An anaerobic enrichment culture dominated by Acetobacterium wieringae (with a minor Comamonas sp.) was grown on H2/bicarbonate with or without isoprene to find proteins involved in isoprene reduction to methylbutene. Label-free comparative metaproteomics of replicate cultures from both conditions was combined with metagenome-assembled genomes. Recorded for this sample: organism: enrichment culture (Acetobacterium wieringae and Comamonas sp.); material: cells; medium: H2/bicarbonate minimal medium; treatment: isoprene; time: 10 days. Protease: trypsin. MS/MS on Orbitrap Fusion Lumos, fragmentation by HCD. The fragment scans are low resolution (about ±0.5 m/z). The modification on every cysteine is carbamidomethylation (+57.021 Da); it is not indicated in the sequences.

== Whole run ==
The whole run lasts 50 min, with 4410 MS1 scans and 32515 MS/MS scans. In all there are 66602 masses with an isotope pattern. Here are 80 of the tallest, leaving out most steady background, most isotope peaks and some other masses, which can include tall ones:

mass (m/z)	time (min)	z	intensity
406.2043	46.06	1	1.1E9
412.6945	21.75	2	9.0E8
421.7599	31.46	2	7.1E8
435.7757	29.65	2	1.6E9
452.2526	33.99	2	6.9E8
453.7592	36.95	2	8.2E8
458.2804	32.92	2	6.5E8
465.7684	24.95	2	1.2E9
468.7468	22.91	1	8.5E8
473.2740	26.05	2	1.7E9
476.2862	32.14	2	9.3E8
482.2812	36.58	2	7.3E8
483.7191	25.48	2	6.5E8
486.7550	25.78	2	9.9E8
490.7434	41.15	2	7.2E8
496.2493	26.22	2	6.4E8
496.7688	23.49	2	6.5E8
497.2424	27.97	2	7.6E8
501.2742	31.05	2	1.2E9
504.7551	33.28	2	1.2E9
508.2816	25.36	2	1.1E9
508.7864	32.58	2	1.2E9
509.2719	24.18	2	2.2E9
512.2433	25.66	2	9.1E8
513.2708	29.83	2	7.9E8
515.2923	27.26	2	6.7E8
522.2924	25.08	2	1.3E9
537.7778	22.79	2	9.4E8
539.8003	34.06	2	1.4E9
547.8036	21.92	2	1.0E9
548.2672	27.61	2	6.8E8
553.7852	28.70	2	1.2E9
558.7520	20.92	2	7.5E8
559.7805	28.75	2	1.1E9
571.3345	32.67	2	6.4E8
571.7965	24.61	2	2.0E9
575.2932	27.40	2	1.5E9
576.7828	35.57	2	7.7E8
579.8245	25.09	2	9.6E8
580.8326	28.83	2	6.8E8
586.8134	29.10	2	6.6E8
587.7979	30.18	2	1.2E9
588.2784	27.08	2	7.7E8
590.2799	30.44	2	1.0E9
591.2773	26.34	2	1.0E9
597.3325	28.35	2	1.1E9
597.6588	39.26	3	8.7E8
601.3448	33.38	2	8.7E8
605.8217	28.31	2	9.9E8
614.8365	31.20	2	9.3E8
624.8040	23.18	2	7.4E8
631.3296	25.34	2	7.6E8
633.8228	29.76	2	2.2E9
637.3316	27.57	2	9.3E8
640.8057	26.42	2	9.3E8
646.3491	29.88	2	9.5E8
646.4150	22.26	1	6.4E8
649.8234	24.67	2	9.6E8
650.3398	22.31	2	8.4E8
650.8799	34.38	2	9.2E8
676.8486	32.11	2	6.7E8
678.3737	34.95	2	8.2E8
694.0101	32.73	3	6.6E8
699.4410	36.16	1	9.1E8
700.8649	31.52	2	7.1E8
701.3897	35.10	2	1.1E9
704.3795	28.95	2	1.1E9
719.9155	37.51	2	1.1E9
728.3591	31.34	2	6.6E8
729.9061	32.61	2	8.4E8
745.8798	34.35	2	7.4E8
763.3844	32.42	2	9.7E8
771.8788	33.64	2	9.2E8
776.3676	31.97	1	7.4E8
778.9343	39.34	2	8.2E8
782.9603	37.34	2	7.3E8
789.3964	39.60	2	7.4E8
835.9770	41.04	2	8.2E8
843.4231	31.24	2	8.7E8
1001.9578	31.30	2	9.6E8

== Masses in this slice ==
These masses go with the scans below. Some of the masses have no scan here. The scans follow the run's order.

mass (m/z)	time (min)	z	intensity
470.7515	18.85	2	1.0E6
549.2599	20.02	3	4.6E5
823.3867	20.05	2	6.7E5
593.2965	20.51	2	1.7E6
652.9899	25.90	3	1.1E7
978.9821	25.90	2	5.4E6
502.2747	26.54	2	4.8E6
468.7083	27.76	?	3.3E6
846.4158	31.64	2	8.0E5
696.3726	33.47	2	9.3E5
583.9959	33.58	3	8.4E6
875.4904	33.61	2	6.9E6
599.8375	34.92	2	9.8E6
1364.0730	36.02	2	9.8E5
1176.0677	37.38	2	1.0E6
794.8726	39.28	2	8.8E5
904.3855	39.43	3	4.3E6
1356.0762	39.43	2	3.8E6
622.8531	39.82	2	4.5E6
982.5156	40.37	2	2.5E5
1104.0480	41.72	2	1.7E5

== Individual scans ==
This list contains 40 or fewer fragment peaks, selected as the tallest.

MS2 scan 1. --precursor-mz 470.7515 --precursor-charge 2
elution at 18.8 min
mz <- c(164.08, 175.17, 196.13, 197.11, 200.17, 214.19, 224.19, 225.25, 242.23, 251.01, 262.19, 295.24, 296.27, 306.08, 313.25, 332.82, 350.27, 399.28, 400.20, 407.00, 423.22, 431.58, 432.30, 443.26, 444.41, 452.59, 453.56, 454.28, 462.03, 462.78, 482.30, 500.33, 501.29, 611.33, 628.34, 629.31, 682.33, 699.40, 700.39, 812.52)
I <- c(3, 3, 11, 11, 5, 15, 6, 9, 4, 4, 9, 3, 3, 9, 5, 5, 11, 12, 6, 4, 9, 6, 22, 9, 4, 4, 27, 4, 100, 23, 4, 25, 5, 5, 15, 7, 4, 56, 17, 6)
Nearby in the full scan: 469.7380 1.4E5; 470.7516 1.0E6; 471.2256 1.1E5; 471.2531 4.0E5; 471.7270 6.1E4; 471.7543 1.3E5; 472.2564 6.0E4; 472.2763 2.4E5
Best match: QLAQTHSR
Confidence: 99%
Runners-up: none
Explained peaks: y1 = 175.17; y2 = 262.19; y3 = 399.28; y4 = 500.33; y5 = 628.34; y6 = 699.40; y6^2 = 350.27; y7 = 812.52; y7^2 = 407.00; b2 = 242.23; b3 = 313.25; y4-H2O = 482.30; y5-NH3 = 611.33; y6-NH3 = 682.33; b2-H2O = 224.19; b2-NH3 = 225.25; b3-H2O = 295.24; b4-H2O = 423.22; a2 = 214.19; parent-H2O^2 = 462.03; y4 M+1 = 501.29; y5 M+1 = 629.31; y6 M+1 = 700.39

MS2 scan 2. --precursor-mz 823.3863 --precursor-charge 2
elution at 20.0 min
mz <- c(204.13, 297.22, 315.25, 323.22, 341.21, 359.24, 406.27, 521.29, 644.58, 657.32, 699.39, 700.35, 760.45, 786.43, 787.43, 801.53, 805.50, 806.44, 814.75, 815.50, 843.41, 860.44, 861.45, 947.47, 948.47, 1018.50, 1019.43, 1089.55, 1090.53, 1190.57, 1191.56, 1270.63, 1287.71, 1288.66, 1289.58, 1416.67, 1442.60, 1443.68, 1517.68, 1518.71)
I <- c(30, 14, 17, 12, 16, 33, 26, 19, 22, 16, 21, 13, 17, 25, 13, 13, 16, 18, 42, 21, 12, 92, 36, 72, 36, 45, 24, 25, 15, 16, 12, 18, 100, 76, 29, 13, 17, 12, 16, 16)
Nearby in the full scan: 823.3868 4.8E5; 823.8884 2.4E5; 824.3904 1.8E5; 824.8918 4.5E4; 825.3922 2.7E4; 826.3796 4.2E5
Best match: KTEPTAASPNQDSDGK
Confidence: 99%
Runners-up: none
Explained peaks: y2 = 204.13; y4 = 406.27; y5 = 521.29; y8 = 860.44; y9 = 947.47; y10 = 1018.50; y11 = 1089.55; y12 = 1190.57; y13 = 1287.71; y13^2 = 644.58; y14 = 1416.67; y15 = 1517.68; b3 = 359.24; b7 = 699.39; b8 = 786.43; b14 = 1442.60; y8-NH3 = 843.41; y13-NH3 = 1270.63; b3-H2O = 341.21; parent-H2O^2 = 814.75; b8 M+1 = 787.43; y8 M+1 = 861.45; y9 M+1 = 948.47; y10 M+1 = 1019.43; y11 M+1 = 1090.53; y12 M+1 = 1191.56; y13 M+1 = 1288.66; b14 M+1 = 1443.68; y15 M+1 = 1518.71

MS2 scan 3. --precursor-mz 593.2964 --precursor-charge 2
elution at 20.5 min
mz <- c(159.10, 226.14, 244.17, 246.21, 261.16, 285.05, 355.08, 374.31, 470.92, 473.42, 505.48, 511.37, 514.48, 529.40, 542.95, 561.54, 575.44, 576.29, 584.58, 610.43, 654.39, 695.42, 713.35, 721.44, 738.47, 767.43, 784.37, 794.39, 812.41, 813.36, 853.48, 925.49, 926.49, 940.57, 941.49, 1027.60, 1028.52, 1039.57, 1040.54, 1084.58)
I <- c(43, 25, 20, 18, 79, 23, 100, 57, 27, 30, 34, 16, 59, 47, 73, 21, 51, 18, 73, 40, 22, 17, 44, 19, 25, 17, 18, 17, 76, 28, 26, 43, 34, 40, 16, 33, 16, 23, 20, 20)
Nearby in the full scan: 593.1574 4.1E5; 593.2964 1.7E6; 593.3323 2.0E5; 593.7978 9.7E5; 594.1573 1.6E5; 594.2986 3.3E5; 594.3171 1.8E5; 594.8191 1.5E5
Best match: TGSSDQHVINK
Confidence: 99%
Runners-up: none
Explained peaks: y2 = 261.16; y3 = 374.31; y4 = 473.42; y5 = 610.43; y6 = 738.47; y7 = 853.48; y8 = 940.57; y8^2 = 470.92; y9 = 1027.60; y9^2 = 514.48; y10 = 1084.58; y10^2 = 542.95; b2 = 159.10; b3 = 246.21; b6 = 576.29; b7 = 713.35; b8 = 812.41; b9 = 925.49; b10 = 1039.57; y2-NH3 = 244.17; y6-NH3 = 721.44; b7-H2O = 695.42; b8-H2O = 794.39; a8 = 784.37; parent-H2O^2 = 584.58; b8 M+1 = 813.36; y8 M+1 = 941.49; y9 M+1 = 1028.52

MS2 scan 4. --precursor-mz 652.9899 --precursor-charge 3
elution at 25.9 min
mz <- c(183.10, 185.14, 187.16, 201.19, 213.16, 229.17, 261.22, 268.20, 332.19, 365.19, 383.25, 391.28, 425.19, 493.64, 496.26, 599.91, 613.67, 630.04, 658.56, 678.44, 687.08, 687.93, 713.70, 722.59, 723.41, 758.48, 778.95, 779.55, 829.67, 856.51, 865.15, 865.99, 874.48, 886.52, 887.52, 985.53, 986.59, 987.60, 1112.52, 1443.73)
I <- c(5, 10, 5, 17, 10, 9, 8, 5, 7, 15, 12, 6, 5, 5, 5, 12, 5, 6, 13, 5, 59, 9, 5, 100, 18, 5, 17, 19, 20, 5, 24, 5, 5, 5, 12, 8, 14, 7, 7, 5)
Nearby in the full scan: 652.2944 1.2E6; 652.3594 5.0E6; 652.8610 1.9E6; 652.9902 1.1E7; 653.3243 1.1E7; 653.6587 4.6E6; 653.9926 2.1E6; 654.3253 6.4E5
Best match: EVATIAGGGGGGRPDMAQAGGK
Confidence: 99%
Runners-up: none
Explained peaks: y3 = 261.22; y4 = 332.19; y9 = 874.48; y14^2 = 630.04; y15^2 = 658.56; y16^2 = 687.08; y17 = 1443.73; y17^2 = 722.59; y18^2 = 778.95; y19^2 = 829.67; y20^2 = 865.15; b2 = 229.17; y2-NH3 = 187.16; b4-H2O = 383.25; b5-H2O = 496.26; a2 = 201.19

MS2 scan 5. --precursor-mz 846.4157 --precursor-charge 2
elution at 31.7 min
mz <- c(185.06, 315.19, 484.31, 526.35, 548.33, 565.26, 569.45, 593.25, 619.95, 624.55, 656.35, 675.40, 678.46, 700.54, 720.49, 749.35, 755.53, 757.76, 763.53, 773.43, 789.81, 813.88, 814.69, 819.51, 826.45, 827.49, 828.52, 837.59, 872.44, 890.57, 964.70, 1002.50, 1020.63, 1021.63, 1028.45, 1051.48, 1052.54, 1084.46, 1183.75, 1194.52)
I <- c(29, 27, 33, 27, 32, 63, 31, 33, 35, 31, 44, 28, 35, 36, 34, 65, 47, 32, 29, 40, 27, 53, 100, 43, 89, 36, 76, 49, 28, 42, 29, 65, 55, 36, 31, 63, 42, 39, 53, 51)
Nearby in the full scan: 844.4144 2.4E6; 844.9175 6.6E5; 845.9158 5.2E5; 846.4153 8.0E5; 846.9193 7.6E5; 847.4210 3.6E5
Best match: AIAGGGASSATVAIMDN[Deamidated]GK
Confidence: 75%
Runners-up: INSEYGHAVGDILM[Oxidation]R picked at isotope +1 (prob. 5%)
Explained peaks, assuming the first: y5 = 565.26; y6 = 678.46; y7 = 749.35; y10 = 1020.63; y12 = 1194.52; b2 = 185.06; b11-H2O = 826.45; parent-H2O^2 = 837.59; b11-H2O M+1 = 827.49; y10 M+1 = 1021.63

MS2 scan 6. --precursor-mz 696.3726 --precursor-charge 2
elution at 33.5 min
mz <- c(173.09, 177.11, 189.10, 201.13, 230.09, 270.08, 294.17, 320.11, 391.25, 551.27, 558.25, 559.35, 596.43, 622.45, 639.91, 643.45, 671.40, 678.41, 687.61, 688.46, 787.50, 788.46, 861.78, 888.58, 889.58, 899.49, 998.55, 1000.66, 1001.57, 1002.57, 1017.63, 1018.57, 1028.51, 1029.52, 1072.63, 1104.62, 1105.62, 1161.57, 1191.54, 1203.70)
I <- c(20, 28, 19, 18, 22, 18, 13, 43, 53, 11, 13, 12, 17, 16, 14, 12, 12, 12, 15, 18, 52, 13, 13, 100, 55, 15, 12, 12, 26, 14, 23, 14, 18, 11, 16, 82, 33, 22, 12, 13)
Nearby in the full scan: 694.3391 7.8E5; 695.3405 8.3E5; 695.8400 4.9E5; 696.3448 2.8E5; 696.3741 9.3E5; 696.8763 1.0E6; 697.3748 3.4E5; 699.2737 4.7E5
Best match: TSVSETGSIELLR
Confidence: 99%
Runners-up: none
Explained peaks: y5 = 643.45; y7 = 787.50; y8 = 888.58; y9 = 1017.63; y10 = 1104.62; y11 = 1203.70; b2 = 189.10; y9-NH3 = 1000.66; parent-H2O^2 = 687.61; y7 M+1 = 788.46; y8 M+1 = 889.58; y9 M+1 = 1018.57; y10 M+1 = 1105.62

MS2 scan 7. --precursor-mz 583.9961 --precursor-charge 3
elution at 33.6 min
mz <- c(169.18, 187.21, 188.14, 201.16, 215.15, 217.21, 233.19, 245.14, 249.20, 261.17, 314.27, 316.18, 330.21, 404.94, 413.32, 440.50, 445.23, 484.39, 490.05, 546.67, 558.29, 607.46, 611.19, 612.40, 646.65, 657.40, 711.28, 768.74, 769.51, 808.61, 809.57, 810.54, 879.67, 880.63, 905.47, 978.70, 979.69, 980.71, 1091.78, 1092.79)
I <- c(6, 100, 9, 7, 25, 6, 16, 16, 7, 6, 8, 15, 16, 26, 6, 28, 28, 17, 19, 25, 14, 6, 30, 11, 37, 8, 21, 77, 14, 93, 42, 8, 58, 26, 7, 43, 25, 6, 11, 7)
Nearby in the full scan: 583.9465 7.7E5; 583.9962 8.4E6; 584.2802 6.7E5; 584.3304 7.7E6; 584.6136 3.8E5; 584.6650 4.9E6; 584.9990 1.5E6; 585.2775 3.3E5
Best match: DVDEAEIVAPVKPVIR
Confidence: 99%
Runners-up: none
Explained peaks: y4 = 484.39; y7 = 808.61; y7^2 = 404.94; y8 = 879.67; y8^2 = 440.50; y9 = 978.70; y9^2 = 490.05; y10 = 1091.78; y10^2 = 546.67; y11^2 = 611.19; y12^2 = 646.65; y13^2 = 711.28; y14^2 = 768.74; b2 = 215.15; b3 = 330.21; a2 = 187.21; y7 M+1 = 809.57; y8 M+1 = 880.63; y9 M+1 = 979.69; y10 M+1 = 1092.79

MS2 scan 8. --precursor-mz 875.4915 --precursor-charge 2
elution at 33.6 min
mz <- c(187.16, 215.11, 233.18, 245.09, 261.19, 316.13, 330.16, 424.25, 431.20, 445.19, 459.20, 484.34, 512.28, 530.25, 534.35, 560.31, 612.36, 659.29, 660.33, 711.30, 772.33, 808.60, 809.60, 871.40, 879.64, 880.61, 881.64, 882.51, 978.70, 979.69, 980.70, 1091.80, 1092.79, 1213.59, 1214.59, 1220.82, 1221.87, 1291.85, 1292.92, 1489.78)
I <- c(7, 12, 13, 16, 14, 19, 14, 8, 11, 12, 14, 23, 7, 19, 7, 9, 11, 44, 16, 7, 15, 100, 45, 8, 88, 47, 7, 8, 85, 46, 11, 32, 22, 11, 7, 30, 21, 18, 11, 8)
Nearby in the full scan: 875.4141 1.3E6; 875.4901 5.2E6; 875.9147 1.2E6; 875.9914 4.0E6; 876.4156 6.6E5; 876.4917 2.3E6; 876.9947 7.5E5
Same neutral mass as scan 7, in a different charge state and at about the same time. Shared peaks include that scan's b2, b3, y4, y7, y8, y9, y10 and y13^2.
Best match: DVDEAEIVAPVKPVIR
Confidence: 99%
Runners-up: none
Explained peaks: y4 = 484.34; y5 = 612.36; y7 = 808.60; y8 = 879.64; y9 = 978.70; y10 = 1091.80; y11 = 1220.82; y12 = 1291.85; y13^2 = 711.30; b2 = 215.11; b3 = 330.16; b4 = 459.20; b5 = 530.25; b6 = 659.29; b7 = 772.33; b8 = 871.40; b5-H2O = 512.28; a2 = 187.16; a4 = 431.20; b6 M+1 = 660.33; y7 M+1 = 809.60; y8 M+1 = 880.61; y9 M+1 = 979.69; y10 M+1 = 1092.79; y11 M+1 = 1221.87; y12 M+1 = 1292.92

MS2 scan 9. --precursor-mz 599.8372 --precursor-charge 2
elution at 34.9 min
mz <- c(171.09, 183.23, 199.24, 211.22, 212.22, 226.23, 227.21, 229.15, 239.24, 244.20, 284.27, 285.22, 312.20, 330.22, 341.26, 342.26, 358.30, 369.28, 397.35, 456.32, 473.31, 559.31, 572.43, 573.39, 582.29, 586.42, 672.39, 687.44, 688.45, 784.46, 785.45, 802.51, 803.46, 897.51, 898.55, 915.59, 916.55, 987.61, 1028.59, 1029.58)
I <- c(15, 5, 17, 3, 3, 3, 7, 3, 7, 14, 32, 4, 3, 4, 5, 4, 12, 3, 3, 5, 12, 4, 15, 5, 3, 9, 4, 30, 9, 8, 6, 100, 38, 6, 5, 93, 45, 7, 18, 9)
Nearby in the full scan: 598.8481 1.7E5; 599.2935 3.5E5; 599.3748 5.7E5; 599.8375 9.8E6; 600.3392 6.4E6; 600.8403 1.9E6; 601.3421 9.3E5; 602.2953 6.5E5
Best match: GLIIDTLDNPK
Confidence: 99%
Runners-up: none
Explained peaks: y2 = 244.20; y3 = 358.30; y4 = 473.31; y5 = 586.42; y6 = 687.44; y7 = 802.51; y8 = 915.59; y9 = 1028.59; b2 = 171.09; b3 = 284.27; b4 = 397.35; y2-H2O = 226.23; y2-NH3 = 227.21; y3-NH3 = 341.26; y4-NH3 = 456.32; y7-H2O = 784.46; y8-H2O = 897.51; a4 = 369.28; y6 M+1 = 688.45; y7 M+1 = 803.46; y8 M+1 = 916.55; y9 M+1 = 1029.58

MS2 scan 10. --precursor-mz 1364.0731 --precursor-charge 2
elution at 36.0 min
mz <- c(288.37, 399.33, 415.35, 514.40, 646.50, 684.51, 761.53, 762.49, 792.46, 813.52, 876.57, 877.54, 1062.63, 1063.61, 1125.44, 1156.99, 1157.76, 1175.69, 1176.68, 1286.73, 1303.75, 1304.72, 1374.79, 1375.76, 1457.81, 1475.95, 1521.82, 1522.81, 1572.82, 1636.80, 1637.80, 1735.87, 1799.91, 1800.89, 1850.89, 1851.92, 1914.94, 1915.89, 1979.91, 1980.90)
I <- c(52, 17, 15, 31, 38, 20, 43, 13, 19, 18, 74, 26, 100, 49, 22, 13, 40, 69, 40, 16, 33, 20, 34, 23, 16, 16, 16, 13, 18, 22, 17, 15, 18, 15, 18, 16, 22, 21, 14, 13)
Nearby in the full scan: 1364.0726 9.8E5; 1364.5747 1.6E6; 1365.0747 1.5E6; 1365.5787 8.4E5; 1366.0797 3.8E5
Best match: ADLDPTAEDYDM[Oxidation]AQLWDDNEDIR
Confidence: 99%
Runners-up: none
Explained peaks: y2 = 288.37; y5 = 646.50; y6 = 761.53; y7 = 876.57; y8 = 1062.63; y9 = 1175.69; y10 = 1303.75; y11 = 1374.79; y12 = 1521.82; y13 = 1636.80; y14 = 1799.91; y15 = 1914.94; y19^2 = 1156.99; b4 = 415.35; b7 = 684.51; b8 = 813.52; y4-H2O = 514.40; y10-NH3 = 1286.73; y6 M+1 = 762.49; y7 M+1 = 877.54; y8 M+1 = 1063.61; y9 M+1 = 1176.68; y10 M+1 = 1304.72; y11 M+1 = 1375.76; y12 M+1 = 1522.81; y13 M+1 = 1637.80; y14 M+1 = 1800.89; y15 M+1 = 1915.89

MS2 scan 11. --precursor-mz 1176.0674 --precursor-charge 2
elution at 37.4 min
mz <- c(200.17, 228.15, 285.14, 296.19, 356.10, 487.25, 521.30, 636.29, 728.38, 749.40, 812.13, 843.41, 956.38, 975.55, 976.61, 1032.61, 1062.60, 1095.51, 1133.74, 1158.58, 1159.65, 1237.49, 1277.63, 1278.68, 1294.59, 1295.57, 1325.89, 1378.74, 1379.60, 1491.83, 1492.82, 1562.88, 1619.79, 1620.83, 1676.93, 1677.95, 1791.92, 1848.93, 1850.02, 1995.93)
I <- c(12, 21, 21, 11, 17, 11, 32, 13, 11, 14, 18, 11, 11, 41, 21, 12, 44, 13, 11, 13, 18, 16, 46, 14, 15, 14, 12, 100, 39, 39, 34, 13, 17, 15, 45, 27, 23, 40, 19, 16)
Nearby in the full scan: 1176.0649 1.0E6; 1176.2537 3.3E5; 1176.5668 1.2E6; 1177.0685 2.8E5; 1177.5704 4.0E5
Best match: NLGAFGDGGAITTNSPELDQAFR
Confidence: 99%
Runners-up: none
Explained peaks: y4 = 521.30; y5 = 636.29; y6 = 749.40; y8 = 975.55; y9 = 1062.60; y11 = 1277.63; y12 = 1378.74; y13 = 1491.83; y14 = 1562.88; y15 = 1619.79; y16 = 1676.93; y17 = 1791.92; y18 = 1848.93; y19 = 1995.93; b2 = 228.15; b3 = 285.14; b4 = 356.10; y10-NH3 = 1159.65; b10-NH3 = 843.41; b11-NH3 = 956.38; a2 = 200.17; b13-NH3 or y10-H2O = 1158.58; y8 M+1 = 976.61; y11 M+1 = 1278.68; y12 M+1 = 1379.60; y13 M+1 = 1492.82; y15 M+1 = 1620.83; y16 M+1 = 1677.95; y18 M+1 = 1850.02

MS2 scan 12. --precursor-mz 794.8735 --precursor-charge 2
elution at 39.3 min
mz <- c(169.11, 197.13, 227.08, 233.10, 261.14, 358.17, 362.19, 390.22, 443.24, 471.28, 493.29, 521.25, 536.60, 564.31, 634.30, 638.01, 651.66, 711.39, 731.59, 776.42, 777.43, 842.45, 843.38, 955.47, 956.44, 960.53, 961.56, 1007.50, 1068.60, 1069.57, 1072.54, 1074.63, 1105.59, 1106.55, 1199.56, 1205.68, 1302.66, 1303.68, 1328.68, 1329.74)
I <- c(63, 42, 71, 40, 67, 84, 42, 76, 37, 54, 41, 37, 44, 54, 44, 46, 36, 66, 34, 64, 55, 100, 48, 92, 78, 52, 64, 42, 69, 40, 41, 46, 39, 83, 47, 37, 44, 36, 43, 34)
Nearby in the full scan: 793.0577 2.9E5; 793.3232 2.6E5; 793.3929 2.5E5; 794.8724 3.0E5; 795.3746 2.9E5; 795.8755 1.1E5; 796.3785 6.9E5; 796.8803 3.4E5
Best match: YPEMIIMFSDTNK
Confidence: 99%
Runners-up: none
Explained peaks: y5 = 564.31; y6 = 711.39; y7 = 842.45; y8 = 955.47; y9 = 1068.60; y10 = 1199.56; y11 = 1328.68; b3 = 390.22; b4 = 521.25; b5 = 634.30; b8-H2O = 1007.50; a2 = 233.10; a4 = 493.29; b2 or y2 = 261.14; a3 or y3 = 362.19; y7 M+1 = 843.38; y9 M+1 = 1069.57; y11 M+1 = 1329.74

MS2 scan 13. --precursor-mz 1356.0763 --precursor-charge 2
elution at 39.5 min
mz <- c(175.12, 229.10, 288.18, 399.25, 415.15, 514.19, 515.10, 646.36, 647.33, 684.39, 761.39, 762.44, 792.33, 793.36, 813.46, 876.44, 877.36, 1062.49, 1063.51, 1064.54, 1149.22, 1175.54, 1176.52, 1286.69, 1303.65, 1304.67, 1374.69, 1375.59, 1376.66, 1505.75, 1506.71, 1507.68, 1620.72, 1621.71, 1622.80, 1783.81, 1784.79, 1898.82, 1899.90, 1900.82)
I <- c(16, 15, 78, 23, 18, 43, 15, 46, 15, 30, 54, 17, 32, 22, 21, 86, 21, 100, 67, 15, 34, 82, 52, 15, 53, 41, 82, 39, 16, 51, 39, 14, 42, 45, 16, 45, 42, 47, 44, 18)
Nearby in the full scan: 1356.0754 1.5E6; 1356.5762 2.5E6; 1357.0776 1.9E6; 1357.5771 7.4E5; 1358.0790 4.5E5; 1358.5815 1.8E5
Relative to scan 10, this peptide measures about 15.99 Da lighter. Shared peaks include scan 10's y2, y5, y6, y7, y8, y9, y10 and y11. Moved by the same mass, divided by the ion's charge: that scan's y12 to 1505.75, y13 to 1620.72, y14 to 1783.81, y15 to 1898.82, y19^2 to 1149.22.
Best match: ADLDPTAEDYDMAQLWDDNEDIR
Confidence: 99%
Runners-up: none
Explained peaks: y1 = 175.12; y2 = 288.18; y5 = 646.36; y6 = 761.39; y7 = 876.44; y8 = 1062.49; y9 = 1175.54; y10 = 1303.65; y11 = 1374.69; y12 = 1505.75; y13 = 1620.72; y14 = 1783.81; y15 = 1898.82; y19^2 = 1149.22; b4 = 415.15; b7 = 684.39; b8 = 813.46; y10-NH3 = 1286.69; y5 M+1 = 647.33; y6 M+1 = 762.44; y7 M+1 = 877.36; y8 M+1 = 1063.51; y9 M+1 = 1176.52; y10 M+1 = 1304.67; y11 M+1 = 1375.59; y12 M+1 = 1506.71; y13 M+1 = 1621.71; y14 M+1 = 1784.79; y15 M+1 = 1899.90

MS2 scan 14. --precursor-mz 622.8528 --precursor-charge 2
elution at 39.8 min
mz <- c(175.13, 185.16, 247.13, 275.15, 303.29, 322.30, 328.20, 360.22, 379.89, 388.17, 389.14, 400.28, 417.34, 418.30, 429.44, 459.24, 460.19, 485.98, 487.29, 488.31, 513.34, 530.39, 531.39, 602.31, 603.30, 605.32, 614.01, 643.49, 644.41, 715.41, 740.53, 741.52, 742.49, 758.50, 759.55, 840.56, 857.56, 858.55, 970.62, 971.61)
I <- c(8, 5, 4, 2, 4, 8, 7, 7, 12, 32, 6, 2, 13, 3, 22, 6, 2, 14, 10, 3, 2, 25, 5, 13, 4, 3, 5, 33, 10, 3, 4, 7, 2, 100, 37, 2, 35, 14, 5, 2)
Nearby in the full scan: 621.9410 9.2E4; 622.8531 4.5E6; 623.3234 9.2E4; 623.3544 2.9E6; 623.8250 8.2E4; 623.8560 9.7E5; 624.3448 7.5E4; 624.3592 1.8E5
Best match: [Gln->pyro-Glu]-QYLVDLLNKR
Confidence: 99%
Runners-up: none
Explained peaks: y1 = 175.13; y2 = 303.29; y3 = 417.34; y4 = 530.39; y5 = 643.49; y5^2 = 322.30; y6 = 758.50; y6^2 = 379.89; y7 = 857.56; y7^2 = 429.44; y8 = 970.62; y8^2 = 485.98; b2 = 275.15; b3 = 388.17; b4 = 487.29; b5 = 602.31; b6 = 715.41; y3-NH3 = 400.28; y4-NH3 = 513.34; y6-H2O = 740.53; y6-NH3 = 741.52; y7-NH3 = 840.56; a2 = 247.13; a3 = 360.22; a4 = 459.24; parent-H2O^2 = 614.01; b3 M+1 = 389.14; y3 M+1 = 418.30; b4 M+1 = 488.31; y4 M+1 = 531.39; b5 M+1 = 603.30; y5 M+1 = 644.41; y6-NH3 M+1 = 742.49; y6 M+1 = 759.55; y7 M+1 = 858.55; y8 M+1 = 971.61

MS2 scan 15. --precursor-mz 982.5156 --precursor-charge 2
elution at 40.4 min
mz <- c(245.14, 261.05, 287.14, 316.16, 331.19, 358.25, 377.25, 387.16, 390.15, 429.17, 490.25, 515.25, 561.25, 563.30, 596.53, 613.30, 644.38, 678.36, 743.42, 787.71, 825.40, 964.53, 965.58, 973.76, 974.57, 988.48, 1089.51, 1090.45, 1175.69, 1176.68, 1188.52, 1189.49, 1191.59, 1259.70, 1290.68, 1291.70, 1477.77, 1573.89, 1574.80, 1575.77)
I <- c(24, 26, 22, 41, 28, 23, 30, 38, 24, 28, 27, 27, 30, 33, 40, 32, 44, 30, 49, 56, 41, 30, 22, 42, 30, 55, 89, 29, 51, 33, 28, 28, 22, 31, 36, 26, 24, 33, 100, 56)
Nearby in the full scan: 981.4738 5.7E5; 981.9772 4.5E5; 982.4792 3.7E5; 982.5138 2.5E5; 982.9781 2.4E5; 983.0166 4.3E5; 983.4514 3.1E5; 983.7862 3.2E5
Best match: KLEEQSFEEAVLALTEK
Confidence: 90%
Runners-up: none
Explained peaks: y3 = 377.25; y4 = 490.25; y5 = 561.25; b10 = 1191.59; b10^2 = 596.53; b11 = 1290.68; b11 M+1 = 1291.70

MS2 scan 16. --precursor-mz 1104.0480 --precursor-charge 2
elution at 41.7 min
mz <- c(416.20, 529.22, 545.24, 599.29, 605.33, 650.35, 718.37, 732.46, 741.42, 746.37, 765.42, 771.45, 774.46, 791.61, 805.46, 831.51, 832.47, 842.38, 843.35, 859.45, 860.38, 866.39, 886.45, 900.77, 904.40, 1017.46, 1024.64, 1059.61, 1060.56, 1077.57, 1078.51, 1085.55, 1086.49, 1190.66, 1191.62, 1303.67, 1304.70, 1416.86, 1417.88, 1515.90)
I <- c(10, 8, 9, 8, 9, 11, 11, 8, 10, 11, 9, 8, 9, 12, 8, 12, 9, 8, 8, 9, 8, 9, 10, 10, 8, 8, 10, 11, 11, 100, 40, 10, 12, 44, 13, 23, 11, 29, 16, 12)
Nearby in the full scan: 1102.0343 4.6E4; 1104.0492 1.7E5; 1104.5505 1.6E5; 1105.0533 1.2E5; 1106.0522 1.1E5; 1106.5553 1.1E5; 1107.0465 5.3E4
Best match: WGGDEFVLLLPNTDTETTAK
Confidence: 99%
Runners-up: none
Explained peaks: y6 = 650.35; y7 = 765.42; y8 = 866.39; y10 = 1077.57; y11 = 1190.66; y12 = 1303.67; y13 = 1416.86; y14 = 1515.90; b4 = 416.20; b5 = 545.24; b8 = 904.40; b9 = 1017.46; y10-H2O = 1059.61; b8-H2O = 886.45; y10 M+1 = 1078.51; y11 M+1 = 1191.62; y12 M+1 = 1304.70; y13 M+1 = 1417.88

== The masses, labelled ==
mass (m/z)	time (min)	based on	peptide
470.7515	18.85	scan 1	QLAQTHSR
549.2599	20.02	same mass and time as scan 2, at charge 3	KTEPTAASPNQDSDGK
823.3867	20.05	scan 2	KTEPTAASPNQDSDGK
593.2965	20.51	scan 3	TGSSDQHVINK
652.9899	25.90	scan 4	EVATIAGGGGGGRPDMAQAGGK
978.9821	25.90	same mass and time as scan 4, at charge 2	EVATIAGGGGGGRPDMAQAGGK
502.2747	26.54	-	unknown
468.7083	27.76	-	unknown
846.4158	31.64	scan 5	AIAGGGASSATVAIMDN[Deamidated]GK (uncertain)
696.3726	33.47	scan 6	TSVSETGSIELLR
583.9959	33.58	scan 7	DVDEAEIVAPVKPVIR
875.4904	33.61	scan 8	DVDEAEIVAPVKPVIR
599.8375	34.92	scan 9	GLIIDTLDNPK
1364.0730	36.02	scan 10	ADLDPTAEDYDM[Oxidation]AQLWDDNEDIR
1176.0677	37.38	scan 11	NLGAFGDGGAITTNSPELDQAFR
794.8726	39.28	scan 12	YPEMIIMFSDTNK
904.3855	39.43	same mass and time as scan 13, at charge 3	ADLDPTAEDYDMAQLWDDNEDIR
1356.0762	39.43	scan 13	ADLDPTAEDYDMAQLWDDNEDIR
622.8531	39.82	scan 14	[Gln->pyro-Glu]-QYLVDLLNKR
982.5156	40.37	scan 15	KLEEQSFEEAVLALTEK
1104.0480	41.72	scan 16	WGGDEFVLLLPNTDTETTAK